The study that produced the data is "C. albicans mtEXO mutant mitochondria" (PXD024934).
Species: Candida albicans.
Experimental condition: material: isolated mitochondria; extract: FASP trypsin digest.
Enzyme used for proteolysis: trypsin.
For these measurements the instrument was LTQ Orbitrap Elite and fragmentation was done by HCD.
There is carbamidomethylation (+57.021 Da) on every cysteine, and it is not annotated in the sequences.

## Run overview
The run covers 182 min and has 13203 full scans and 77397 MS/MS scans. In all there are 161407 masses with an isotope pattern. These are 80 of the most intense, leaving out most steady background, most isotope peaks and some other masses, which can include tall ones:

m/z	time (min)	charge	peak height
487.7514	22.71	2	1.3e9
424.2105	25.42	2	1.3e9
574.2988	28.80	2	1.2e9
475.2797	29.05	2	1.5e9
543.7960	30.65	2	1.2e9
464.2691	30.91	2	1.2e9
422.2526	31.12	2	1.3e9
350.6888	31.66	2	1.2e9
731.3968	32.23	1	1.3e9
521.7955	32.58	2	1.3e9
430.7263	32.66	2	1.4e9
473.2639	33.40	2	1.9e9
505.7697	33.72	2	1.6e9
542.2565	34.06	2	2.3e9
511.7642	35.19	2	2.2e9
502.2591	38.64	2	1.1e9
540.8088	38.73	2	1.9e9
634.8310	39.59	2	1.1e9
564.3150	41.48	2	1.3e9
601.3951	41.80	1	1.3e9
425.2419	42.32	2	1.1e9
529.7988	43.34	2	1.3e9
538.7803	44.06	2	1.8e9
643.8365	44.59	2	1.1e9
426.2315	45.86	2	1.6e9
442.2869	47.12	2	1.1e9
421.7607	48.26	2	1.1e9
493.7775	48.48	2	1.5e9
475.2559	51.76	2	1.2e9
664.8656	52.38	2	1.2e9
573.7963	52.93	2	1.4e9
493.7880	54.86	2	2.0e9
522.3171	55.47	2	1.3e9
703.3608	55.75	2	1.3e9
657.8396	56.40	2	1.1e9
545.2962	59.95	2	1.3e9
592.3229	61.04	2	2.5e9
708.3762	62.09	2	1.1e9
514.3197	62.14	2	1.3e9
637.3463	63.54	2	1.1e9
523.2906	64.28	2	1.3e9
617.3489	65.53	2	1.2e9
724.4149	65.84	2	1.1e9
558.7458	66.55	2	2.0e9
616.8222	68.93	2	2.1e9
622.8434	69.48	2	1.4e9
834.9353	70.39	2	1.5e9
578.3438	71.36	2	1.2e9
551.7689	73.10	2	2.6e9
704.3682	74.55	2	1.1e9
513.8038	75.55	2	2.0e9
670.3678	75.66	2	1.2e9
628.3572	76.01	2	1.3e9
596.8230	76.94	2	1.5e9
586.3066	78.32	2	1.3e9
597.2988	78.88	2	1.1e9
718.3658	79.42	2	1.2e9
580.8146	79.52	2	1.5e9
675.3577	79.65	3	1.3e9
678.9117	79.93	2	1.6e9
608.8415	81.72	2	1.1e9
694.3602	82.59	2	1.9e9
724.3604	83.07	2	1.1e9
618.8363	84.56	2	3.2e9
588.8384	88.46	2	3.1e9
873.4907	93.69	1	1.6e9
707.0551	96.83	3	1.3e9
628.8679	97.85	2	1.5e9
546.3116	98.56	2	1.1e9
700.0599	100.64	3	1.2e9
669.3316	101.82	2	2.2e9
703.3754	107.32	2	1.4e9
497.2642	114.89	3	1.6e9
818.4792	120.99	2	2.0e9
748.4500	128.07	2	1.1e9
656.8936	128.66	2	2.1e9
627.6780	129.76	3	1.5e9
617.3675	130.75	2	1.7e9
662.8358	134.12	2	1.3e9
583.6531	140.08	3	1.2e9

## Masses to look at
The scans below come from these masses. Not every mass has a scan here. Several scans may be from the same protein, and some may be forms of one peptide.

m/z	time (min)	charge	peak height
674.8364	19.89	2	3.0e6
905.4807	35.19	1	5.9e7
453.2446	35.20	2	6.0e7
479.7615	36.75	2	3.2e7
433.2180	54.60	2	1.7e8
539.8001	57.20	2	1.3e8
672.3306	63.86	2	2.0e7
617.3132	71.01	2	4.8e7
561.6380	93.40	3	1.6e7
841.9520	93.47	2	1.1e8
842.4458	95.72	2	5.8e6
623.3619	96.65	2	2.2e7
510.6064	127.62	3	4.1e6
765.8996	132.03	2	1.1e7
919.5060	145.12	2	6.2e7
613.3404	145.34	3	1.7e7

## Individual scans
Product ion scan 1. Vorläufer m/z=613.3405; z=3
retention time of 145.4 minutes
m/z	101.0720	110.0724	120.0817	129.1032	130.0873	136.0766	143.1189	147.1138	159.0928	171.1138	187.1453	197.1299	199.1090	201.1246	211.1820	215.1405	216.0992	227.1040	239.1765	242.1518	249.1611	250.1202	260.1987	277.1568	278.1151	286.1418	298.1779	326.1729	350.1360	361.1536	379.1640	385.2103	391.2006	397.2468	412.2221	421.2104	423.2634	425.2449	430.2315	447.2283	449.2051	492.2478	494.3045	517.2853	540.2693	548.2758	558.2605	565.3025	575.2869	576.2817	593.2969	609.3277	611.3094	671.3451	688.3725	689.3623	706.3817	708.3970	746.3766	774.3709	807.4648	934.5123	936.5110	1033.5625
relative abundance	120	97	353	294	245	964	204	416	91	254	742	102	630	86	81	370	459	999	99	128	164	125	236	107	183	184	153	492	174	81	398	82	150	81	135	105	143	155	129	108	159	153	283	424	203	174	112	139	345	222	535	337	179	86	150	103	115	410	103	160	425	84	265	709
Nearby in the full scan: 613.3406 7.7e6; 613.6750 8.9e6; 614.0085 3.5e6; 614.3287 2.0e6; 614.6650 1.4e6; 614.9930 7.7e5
Annotation:
147.1138,y1
260.1987,y2
423.2634,y3
494.3045,y4
609.3277,y5
708.3970,y6
807.4648,y7
936.5110,y8
1033.5625,y9
517.2853,y9++
215.1405,b2
430.2315,b4
593.2969,b5
706.3817,b6
129.1032,y1-H2O
130.0873,y1-NH3
197.1299,b2-H2O
298.1779,b3-H2O
412.2221,b4-H2O
575.2869,b5-H2O
688.3725,b6-H2O
187.1453,a2
565.3025,a5
199.1090,int. PE-CO
216.0992,int. TN
227.1040,int. PE
249.1611,int. YI-CO
250.1202,int. NY-CO
277.1568,int. YI
278.1151,int. NY
286.1418,int. VDA
326.1729,int. VPE
350.1360,int. DAY
361.1536,int. TNY-H2O
379.1640,int. TNY
385.2103,int. VVDA
391.2006,int. NYI
425.2449,int. VPEV
449.2051,int. VDAY
492.2478,int. LTNY
540.2693,int. PEVVD
611.3094,int. PEVVDA
136.0766,imm(Y)
Best match: TLTNYIVPEVVDAYIK
Reliability: high, 99%

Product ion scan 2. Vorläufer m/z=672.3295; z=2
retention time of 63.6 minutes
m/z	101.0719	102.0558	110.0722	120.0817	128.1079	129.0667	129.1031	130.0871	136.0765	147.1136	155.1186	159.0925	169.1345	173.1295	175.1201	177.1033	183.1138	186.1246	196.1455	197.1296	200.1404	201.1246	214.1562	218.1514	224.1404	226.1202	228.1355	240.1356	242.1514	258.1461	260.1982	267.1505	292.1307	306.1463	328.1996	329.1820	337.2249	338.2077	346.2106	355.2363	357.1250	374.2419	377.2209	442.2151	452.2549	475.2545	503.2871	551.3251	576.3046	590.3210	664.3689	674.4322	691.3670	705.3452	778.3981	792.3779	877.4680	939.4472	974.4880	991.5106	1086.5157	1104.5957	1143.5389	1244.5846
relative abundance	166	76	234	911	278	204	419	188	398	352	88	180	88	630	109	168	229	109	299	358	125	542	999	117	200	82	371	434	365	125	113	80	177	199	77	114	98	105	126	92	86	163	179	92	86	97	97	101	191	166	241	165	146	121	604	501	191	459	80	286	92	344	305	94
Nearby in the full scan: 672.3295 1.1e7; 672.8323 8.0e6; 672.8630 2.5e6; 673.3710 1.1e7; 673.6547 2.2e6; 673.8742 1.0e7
Annotation:
147.1136,y1
218.1514,y2
346.2106,y3
475.2545,y4
576.3046,y5
705.3452,y6
792.3779,y7
939.4472,y8
1086.5157,y9
1143.5389,y10
1244.5846,y11
201.1246,b2
258.1461,b3
129.1031,y1-H2O
130.0871,y1-NH3
200.1404,y2-H2O
328.1996,y3-H2O
329.1820,y3-NH3
183.1138,b2-H2O
240.1356,b3-H2O
173.1295,a2
306.1463,int. TGF
101.0719,imm(Q)
102.0558,imm(E)
120.0817,imm(F)
Best match: VTGFFSETEQAK
Reliability: high, 99%

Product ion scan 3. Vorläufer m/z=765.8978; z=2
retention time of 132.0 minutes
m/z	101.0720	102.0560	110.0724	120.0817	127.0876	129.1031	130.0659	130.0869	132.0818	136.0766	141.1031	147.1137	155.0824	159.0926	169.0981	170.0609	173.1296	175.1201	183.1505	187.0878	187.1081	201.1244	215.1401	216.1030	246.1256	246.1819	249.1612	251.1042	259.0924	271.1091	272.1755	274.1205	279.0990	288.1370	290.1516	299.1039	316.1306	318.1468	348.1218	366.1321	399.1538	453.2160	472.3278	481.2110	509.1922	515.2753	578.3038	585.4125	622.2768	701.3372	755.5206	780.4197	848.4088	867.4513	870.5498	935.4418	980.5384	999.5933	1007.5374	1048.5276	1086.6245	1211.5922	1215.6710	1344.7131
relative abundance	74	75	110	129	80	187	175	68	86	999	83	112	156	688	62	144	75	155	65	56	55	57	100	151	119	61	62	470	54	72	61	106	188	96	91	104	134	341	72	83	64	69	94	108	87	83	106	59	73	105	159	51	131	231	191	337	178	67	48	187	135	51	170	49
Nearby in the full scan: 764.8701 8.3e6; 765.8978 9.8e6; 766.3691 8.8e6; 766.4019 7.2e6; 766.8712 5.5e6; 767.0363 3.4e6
Annotation:
175.1201,y1
472.3278,y4
585.4125,y5
755.5206,y7
870.5498,y8
999.5933,y9
1086.6245,y10
1215.6710,y11
1344.7131,y12
316.1306,b2
288.1370,a2
102.0560,imm(E)
159.0926,imm(W)
Best match: WEESEN(+0.98)GLIALIR
Reliability: high, 99%

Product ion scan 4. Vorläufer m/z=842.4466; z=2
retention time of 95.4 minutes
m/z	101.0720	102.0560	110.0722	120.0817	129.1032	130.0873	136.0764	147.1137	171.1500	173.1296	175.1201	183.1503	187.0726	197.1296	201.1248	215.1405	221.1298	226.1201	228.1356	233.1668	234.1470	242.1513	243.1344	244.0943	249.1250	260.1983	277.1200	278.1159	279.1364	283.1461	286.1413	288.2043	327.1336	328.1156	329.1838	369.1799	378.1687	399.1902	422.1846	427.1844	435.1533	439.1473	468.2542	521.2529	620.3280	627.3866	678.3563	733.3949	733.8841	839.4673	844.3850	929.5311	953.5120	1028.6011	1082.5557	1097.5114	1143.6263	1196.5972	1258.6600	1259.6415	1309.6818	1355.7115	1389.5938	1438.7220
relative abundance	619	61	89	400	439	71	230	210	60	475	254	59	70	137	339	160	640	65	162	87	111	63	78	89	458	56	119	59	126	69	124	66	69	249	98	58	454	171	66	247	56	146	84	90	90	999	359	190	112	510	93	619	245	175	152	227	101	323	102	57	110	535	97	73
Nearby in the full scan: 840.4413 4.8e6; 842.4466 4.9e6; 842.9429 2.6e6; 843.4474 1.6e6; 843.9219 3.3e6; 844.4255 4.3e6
Annotation:
175.1201,y1
422.1846,y3
521.2529,y4
620.3280,y5
929.5311,y8
1028.6011,y9
1143.6263,y10
1258.6600,y11
1355.7115,y12
678.3563,y12++
201.1248,b2
329.1838,b3
173.1296,a2
328.1156,int. PN(+0.98)D
427.1844,int. PN(+0.98)DV
101.0720,imm(Q)
Best match: SLQPN(+0.98)DVPVIVVSCR
Reliability: fairly high, 90%

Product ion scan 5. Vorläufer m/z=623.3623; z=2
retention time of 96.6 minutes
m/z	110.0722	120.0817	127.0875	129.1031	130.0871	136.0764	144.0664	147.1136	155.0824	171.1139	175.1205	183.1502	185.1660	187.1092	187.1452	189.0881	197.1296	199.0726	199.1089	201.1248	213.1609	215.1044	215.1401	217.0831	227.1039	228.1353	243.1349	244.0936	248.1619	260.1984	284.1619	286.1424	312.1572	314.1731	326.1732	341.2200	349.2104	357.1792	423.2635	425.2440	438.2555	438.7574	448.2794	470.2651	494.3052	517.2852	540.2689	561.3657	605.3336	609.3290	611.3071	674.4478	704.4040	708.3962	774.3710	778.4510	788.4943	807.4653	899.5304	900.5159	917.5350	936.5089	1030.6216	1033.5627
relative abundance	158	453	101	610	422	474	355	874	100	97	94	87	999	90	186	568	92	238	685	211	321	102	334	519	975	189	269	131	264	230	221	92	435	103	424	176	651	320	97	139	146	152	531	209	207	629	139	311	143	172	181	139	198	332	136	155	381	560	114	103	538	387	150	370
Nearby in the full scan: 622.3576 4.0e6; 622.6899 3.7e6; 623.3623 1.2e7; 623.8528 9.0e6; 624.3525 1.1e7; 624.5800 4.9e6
Compared with scan 1, the neutral mass is about 592.29 Da lighter. Shared peaks include that scan's y3, y4, y5, y6, y7, y8, y9 and y9++.
Annotation:
147.1136,y1
260.1984,y2
423.2635,y3
494.3052,y4
609.3290,y5
708.3962,y6
807.4653,y7
936.5089,y8
1033.5627,y9
517.2852,y9++
213.1609,b2
129.1031,y1-H2O
130.0871,y1-NH3
185.1660,a2
286.1424,int. VDA
314.1731,int. VVD
326.1732,int. VPE
425.2440,int. VPEV
540.2689,int. PEVVD
611.3071,int. PEVVDA
136.0764,imm(Y)
Best match: IVPEVVDAYIK
Reliability: high, 99%

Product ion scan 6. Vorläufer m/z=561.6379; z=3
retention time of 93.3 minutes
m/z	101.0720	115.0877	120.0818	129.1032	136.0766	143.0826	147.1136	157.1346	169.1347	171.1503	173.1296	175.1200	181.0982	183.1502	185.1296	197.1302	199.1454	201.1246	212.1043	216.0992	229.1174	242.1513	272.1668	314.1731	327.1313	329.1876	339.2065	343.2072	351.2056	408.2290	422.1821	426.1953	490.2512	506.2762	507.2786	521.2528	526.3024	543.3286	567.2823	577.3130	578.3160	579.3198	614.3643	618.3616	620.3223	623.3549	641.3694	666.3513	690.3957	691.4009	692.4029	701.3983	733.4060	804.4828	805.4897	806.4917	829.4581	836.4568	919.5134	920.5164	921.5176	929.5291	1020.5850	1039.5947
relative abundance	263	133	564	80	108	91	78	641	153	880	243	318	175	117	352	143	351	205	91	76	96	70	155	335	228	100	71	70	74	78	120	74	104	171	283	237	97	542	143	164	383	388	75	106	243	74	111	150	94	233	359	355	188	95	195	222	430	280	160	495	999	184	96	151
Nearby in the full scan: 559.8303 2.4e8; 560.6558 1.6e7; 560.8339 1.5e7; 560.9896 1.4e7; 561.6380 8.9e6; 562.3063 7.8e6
Against scan 4, this peptide measures about 0.99 Da lighter. Recurring here: that scan's b2, b3, y1, y3, y4, y5 and y8.
Annotation:
175.1200,y1
422.1821,y3
521.2528,y4
620.3223,y5
733.4060,y6
929.5291,y8
201.1246,b2
329.1876,b3
408.2290,b4-H2O
173.1296,a2
101.0720,imm(Q)
Best match: SLQPNDVPVIVVSCR
Reliability: fairly high, 90%

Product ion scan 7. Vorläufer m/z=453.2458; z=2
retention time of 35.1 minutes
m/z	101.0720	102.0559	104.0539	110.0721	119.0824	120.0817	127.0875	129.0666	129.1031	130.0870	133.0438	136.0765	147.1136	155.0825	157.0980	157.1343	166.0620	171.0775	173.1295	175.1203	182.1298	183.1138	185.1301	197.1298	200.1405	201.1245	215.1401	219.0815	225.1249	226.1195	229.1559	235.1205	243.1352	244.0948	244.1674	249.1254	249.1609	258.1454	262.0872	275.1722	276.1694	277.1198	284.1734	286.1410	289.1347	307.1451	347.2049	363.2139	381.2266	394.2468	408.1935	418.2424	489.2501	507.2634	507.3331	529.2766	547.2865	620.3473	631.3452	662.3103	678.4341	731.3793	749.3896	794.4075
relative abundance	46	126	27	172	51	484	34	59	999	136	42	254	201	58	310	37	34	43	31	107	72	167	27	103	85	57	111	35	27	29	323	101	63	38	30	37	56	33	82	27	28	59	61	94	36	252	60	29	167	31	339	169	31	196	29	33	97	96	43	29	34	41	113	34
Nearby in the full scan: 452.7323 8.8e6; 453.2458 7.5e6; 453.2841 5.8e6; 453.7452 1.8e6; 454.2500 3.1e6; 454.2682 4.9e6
Annotation:
147.1136,y1
307.1451,y2
408.1935,y3
507.2634,y4
620.3473,y5
749.3896,y6
157.0980,b2
286.1410,b3
130.0870,y1-NH3
289.1347,y2-H2O
489.2501,y4-H2O
731.3793,y6-H2O
129.1031,a2
258.1454,a3
173.1295,int. VT-CO
183.1138,int. VT-H2O
201.1245,int. VT
215.1401,int. EI-CO
225.1249,int. EI-H2O
243.1352,int. EI
262.0872,int. TC
102.0559,imm(E)
133.0438,imm(C(cam))
Best match: GVEIVTCK
Reliability: high, 99%

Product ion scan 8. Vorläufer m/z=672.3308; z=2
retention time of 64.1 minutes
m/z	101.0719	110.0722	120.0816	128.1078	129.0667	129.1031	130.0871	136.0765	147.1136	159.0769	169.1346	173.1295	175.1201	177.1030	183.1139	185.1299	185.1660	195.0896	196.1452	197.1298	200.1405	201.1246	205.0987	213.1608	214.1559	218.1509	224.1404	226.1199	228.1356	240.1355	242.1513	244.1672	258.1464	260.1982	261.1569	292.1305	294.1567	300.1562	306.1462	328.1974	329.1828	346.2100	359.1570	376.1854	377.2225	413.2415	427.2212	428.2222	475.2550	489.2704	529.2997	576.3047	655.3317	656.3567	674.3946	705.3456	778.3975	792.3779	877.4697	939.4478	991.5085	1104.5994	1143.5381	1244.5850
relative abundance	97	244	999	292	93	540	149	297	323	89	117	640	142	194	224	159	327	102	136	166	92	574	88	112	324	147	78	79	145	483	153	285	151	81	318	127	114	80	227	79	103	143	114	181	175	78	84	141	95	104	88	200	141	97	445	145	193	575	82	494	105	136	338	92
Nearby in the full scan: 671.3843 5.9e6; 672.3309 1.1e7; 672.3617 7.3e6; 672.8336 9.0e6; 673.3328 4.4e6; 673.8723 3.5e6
Same precursor as scan 2. Shared peaks include that scan's y3, y4, y5, y6, y7, y8, y10 and y11.
Annotation:
147.1136,y1
218.1509,y2
346.2100,y3
475.2550,y4
576.3047,y5
705.3456,y6
792.3779,y7
939.4478,y8
1143.5381,y10
1244.5850,y11
201.1246,b2
258.1464,b3
129.1031,y1-H2O
130.0871,y1-NH3
200.1405,y2-H2O
328.1974,y3-H2O
329.1828,y3-NH3
183.1139,b2-H2O
240.1355,b3-H2O
173.1295,a2
159.0769,int. TG
177.1030,int. GF-CO
205.0987,int. GF
306.1462,int. TGF
359.1570,int. TEQ
101.0719,imm(Q)
120.0816,imm(F)
Best match: VTGFFSETEQAK
Reliability: high, 99%

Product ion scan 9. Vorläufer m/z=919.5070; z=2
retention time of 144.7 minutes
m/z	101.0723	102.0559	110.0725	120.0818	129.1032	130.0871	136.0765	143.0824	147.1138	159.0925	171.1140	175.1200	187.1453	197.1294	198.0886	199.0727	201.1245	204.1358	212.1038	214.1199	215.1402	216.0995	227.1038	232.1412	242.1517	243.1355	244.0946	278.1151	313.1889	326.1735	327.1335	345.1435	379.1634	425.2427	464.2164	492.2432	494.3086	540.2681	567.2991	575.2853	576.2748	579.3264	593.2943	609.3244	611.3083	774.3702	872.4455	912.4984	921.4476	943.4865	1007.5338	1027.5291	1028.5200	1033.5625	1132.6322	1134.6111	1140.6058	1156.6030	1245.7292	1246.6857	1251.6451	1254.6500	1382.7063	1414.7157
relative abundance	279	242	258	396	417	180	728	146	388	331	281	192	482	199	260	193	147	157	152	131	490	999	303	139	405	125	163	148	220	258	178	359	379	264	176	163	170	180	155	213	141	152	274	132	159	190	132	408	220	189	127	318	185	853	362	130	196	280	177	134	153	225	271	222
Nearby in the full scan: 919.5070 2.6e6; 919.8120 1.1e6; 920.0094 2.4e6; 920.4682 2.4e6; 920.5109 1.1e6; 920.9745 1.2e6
The same neutral mass as scan 1, at another charge. Recurring here: that scan's b2, b5, y1, y5 and y9.
Annotation:
147.1138,y1
609.3244,y5
1033.5625,y9
1132.6322,y10
215.1402,b2
593.2943,b5
129.1032,y1-H2O
130.0871,y1-NH3
197.1294,b2-H2O
575.2853,b5-H2O
576.2748,b5-NH3
187.1453,a2
326.1735,int. VPE
379.1634,int. TNY
425.2427,int. VPEV
540.2681,int. PEVVD
611.3083,int. PEVVDA
102.0559,imm(E)
136.0765,imm(Y)
Best match: TLTNYIVPEVVDAYIK
Reliability: fairly high, 90%

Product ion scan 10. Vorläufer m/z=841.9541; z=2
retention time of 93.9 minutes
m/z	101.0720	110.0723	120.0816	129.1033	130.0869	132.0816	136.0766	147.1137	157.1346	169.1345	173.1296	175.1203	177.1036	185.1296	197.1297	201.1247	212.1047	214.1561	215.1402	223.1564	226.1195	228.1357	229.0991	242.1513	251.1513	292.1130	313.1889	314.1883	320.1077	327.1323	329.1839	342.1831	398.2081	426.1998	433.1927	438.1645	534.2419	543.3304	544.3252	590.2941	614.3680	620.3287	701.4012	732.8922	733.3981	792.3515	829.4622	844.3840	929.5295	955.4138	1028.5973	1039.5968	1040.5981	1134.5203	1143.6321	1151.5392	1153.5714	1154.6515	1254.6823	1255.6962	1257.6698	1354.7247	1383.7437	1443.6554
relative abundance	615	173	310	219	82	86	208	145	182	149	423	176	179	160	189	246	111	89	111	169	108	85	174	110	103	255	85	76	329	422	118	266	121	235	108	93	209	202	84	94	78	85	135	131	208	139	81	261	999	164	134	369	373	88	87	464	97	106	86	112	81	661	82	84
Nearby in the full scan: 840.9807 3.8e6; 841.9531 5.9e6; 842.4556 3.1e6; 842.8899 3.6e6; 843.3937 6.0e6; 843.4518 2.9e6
Same neutral mass as scan 6, in a different charge state. The peaks in common include that scan's b2, b3, y1, y5 and y8.
Annotation:
175.1203,y1
620.3287,y5
929.5295,y8
1028.5973,y9
1143.6321,y10
1257.6698,y11
1354.7247,y12
201.1247,b2
329.1839,b3
732.8922,y13-H2O++
173.1296,a2
327.1323,int. PND
426.1998,int. PNDV
101.0720,imm(Q)
733.3981,y13-H2O++ 13C
Best match: SLQPNDVPVIVVSCR
Reliability: high, 99%
Apparently also in the isolation window: AILGATNPLQSAPGTIR, charge 2, m/z 840.48; its peaks: b2 185.1296, y5 543.3304, y6 614.3680, y7 701.4012, y8 829.4622, y10 1039.5968, y12 1254.6823

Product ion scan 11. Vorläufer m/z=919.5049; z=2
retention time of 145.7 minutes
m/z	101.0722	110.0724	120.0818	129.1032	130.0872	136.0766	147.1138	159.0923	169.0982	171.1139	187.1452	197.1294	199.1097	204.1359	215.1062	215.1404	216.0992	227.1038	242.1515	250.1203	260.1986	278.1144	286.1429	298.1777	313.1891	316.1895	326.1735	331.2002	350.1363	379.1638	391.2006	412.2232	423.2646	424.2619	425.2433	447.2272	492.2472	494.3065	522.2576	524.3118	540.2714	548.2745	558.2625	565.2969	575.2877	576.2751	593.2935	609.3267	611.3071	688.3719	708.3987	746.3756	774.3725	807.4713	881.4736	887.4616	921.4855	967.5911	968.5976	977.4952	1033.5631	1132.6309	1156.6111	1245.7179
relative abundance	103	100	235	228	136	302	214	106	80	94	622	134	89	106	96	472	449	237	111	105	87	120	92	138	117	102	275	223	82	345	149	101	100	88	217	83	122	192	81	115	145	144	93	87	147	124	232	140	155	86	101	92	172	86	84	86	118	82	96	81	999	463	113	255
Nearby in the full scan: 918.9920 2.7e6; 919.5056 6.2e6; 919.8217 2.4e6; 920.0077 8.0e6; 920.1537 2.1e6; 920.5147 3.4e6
The same precursor as scan 9. The peaks in common include scan 9's b2, b5, y1, y5, y9 and y10.
Annotation:
147.1138,y1
260.1986,y2
423.2646,y3
494.3065,y4
609.3267,y5
708.3987,y6
807.4713,y7
1033.5631,y9
1132.6309,y10
1245.7179,y11
215.1404,b2
316.1895,b3
593.2935,b5
129.1032,y1-H2O
130.0872,y1-NH3
197.1294,b2-H2O
298.1777,b3-H2O
412.2232,b4-H2O
575.2877,b5-H2O
576.2751,b5-NH3
688.3719,b6-H2O
187.1452,a2
199.1097,int. PE-CO
215.1062,int. VD
216.0992,int. TN
227.1038,int. PE
250.1203,int. NY-CO
278.1144,int. NY
286.1429,int. VDA
326.1735,int. VPE
350.1363,int. DAY
379.1638,int. TNY
391.2006,int. NYI
425.2433,int. VPEV
492.2472,int. LTNY
540.2714,int. PEVVD
611.3071,int. PEVVDA
136.0766,imm(Y)
Best match: TLTNYIVPEVVDAYIK
Reliability: high, 99%

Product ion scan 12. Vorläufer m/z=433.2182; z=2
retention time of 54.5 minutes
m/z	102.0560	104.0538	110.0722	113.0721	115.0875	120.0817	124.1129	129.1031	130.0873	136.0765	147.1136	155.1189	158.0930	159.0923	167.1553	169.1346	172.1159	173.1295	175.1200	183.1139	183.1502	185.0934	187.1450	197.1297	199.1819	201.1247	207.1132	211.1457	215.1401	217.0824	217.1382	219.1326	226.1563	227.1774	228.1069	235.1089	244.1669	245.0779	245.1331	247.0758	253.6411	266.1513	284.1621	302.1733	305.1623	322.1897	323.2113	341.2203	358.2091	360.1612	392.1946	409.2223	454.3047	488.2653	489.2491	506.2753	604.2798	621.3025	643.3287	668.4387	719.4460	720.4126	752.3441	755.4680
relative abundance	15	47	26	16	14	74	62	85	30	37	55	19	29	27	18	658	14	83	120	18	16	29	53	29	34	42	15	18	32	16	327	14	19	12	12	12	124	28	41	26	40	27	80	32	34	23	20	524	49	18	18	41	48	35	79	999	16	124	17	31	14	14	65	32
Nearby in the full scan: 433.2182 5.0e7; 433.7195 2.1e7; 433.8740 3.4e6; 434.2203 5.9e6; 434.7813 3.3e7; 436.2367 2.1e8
Annotation:
175.1200,y1
322.1897,y2
409.2223,y3
506.2753,y4
253.6411,y4++
621.3025,y5
752.3441,y6
245.1331,b2
360.1612,b3
158.0930,y1-NH3
305.1623,y2-NH3
392.1946,y3-NH3
488.2653,y4-H2O
489.2491,y4-NH3
604.2798,y5-NH3
217.1382,a2
185.0934,int. PS
207.1132,int. SF-CO
235.1089,int. SF
247.0758,int. MD
104.0538,imm(M)
120.0817,imm(F)
Best match: LMDPSFR
Reliability: high, 99%

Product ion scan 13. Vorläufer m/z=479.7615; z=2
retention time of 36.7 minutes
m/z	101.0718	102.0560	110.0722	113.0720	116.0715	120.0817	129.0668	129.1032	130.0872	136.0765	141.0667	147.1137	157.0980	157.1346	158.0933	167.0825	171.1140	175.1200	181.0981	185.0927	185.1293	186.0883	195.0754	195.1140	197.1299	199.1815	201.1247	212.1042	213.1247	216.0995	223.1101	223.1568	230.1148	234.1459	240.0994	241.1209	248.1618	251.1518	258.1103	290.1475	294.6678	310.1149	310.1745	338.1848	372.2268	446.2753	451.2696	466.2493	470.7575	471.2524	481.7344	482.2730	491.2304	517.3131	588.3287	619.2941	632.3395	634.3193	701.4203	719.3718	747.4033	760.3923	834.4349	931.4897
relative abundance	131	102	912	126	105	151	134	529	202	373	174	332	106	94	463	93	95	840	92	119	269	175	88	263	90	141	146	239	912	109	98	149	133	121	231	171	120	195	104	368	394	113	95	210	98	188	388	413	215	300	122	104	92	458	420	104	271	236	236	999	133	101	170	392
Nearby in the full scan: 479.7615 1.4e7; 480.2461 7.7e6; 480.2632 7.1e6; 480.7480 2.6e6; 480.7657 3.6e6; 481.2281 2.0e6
Annotation:
175.1200,y1
338.1848,y2
451.2696,y3
588.3287,y4
294.6678,y4++
701.4203,y5
258.1103,b2
158.0933,y1-NH3
240.0994,b2-H2O
491.2304,b4-NH3
101.0718,a1
230.1148,a2
470.7575,p-H2O++
471.2524,p-NH3++
102.0560,imm(E)
110.0722,imm(H)
136.0765,imm(Y)
Best match: QEIHLYR
Reliability: high, 98%

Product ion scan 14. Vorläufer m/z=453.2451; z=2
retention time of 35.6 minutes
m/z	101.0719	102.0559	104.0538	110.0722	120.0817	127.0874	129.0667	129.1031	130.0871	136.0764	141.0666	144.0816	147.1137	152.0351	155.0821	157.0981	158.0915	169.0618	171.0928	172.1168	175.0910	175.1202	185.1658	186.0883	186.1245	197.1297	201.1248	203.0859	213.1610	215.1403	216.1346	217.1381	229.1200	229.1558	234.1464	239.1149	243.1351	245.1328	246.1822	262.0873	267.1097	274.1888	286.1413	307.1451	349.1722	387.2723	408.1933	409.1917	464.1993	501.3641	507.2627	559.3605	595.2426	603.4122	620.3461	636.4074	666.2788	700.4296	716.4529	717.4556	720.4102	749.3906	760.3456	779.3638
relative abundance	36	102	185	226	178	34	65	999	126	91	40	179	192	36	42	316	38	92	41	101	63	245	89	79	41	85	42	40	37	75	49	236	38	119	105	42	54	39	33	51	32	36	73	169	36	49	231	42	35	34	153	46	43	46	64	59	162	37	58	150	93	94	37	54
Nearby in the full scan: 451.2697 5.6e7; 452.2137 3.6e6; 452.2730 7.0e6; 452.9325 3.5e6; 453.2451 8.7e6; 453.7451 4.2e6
The same precursor as scan 7. Shared peaks include that scan's b2, b3, y1, y2, y3, y4, y5 and y6.
Annotation:
147.1137,y1
307.1451,y2
408.1933,y3
507.2627,y4
620.3461,y5
749.3906,y6
157.0981,b2
286.1413,b3
130.0871,y1-NH3
245.1328,y4-H2O++
129.1031,a2
102.0559,imm(E)
Best match: GVEIVTCK
Reliability: high, 99%

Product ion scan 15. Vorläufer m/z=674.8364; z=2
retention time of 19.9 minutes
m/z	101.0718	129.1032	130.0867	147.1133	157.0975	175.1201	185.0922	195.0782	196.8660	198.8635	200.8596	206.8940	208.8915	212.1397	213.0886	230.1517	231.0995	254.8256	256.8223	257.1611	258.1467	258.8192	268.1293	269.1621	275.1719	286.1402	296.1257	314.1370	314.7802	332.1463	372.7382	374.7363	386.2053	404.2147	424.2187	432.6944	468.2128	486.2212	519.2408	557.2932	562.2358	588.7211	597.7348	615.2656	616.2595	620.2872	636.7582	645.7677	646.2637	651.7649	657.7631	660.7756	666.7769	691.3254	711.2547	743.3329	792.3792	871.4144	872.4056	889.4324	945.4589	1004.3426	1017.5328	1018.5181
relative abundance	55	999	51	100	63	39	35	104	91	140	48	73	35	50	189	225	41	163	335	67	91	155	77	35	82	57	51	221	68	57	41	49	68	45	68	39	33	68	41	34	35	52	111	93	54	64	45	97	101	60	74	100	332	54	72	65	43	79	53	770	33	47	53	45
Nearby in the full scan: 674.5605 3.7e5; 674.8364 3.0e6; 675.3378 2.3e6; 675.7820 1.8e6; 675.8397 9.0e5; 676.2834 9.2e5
Annotation:
147.1133,y1
275.1719,y2
404.2147,y3
519.2408,y4
620.2872,y5
691.3254,y6
792.3792,y7
889.4324,y8
1017.5328,y9
231.0995,b2
332.1463,b3
557.2932,b5
945.4589,b9
129.1032,y1-H2O
130.0867,y1-NH3
257.1611,y2-H2O
258.1467,y2-NH3
386.2053,y3-H2O
871.4144,y8-H2O
872.4056,y8-NH3
213.0886,b2-H2O
314.1370,b3-H2O
486.2212,int. PTATD
615.2656,int. PTATDE
101.0718,imm(Q)
Best match: (+42.01)-STTKPTATDEQK
Reliability: high, 99%

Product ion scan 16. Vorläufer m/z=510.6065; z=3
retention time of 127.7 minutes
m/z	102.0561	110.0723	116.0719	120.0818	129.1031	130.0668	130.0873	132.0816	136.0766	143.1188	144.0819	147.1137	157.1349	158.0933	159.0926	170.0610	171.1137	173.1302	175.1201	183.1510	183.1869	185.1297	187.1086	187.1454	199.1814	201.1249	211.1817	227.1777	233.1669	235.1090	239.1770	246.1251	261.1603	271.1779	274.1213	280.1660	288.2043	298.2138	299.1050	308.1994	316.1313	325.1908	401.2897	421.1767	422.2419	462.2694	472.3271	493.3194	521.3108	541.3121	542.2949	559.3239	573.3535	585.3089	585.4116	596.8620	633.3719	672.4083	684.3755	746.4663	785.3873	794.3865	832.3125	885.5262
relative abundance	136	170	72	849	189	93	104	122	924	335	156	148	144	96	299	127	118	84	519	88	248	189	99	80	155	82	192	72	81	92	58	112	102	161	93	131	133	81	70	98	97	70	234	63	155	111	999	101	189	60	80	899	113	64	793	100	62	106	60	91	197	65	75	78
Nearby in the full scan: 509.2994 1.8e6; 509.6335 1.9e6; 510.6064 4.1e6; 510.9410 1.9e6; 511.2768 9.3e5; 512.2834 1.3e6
Relative to scan 3, this peptide measures about 0.98 Da lighter. Shared peaks include that scan's b2, y1, y4 and y5.
Annotation:
175.1201,y1
288.2043,y2
401.2897,y3
472.3271,y4
585.4116,y5
316.1313,b2
832.3125,b7
158.0933,y1-NH3
271.1779,y2-NH3
298.2138,int. LIA
102.0561,imm(E)
159.0926,imm(W)
Best match: WEESENGLIALIR
Reliability: high, 99%

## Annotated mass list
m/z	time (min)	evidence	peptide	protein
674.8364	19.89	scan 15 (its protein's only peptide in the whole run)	(+42.01)-STTKPTATDEQK	Tubulin-binding prefolding complex subunit (A0A1D8PF30) (rests on one peptide)
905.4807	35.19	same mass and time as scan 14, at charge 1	GVEIVTCK	TIM44
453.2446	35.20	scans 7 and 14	GVEIVTCK	TIM44
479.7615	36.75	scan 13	QEIHLYR	TIM44
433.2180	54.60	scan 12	LMDPSFR	TIM44
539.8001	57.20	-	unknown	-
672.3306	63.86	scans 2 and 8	VTGFFSETEQAK	TIM44
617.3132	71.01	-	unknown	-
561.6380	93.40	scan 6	SLQPNDVPVIVVSCR	TIM44
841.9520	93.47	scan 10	SLQPNDVPVIVVSCR	TIM44
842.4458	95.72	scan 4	SLQPN(+0.98)DVPVIVVSCR	TIM44
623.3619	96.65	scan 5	IVPEVVDAYIK	TIM44
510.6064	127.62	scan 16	WEESENGLIALIR	TIM44
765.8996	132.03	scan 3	WEESEN(+0.98)GLIALIR	TIM44
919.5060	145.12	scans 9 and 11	TLTNYIVPEVVDAYIK	TIM44
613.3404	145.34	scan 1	TLTNYIVPEVVDAYIK	TIM44

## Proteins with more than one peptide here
- Scans 1, 2, 3, 4, 5, 6, 7, 8, 9, 10, 11, 12, 13, 14 and 16: 8 peptides of Mitochondrial import inner membrane translocase subunit TIM44 (TIM44, Q5A7M2). These scans cover residues 236-248, 254-265, 272-278, 285-300, 341-363 and 365-371 of its 424 residues.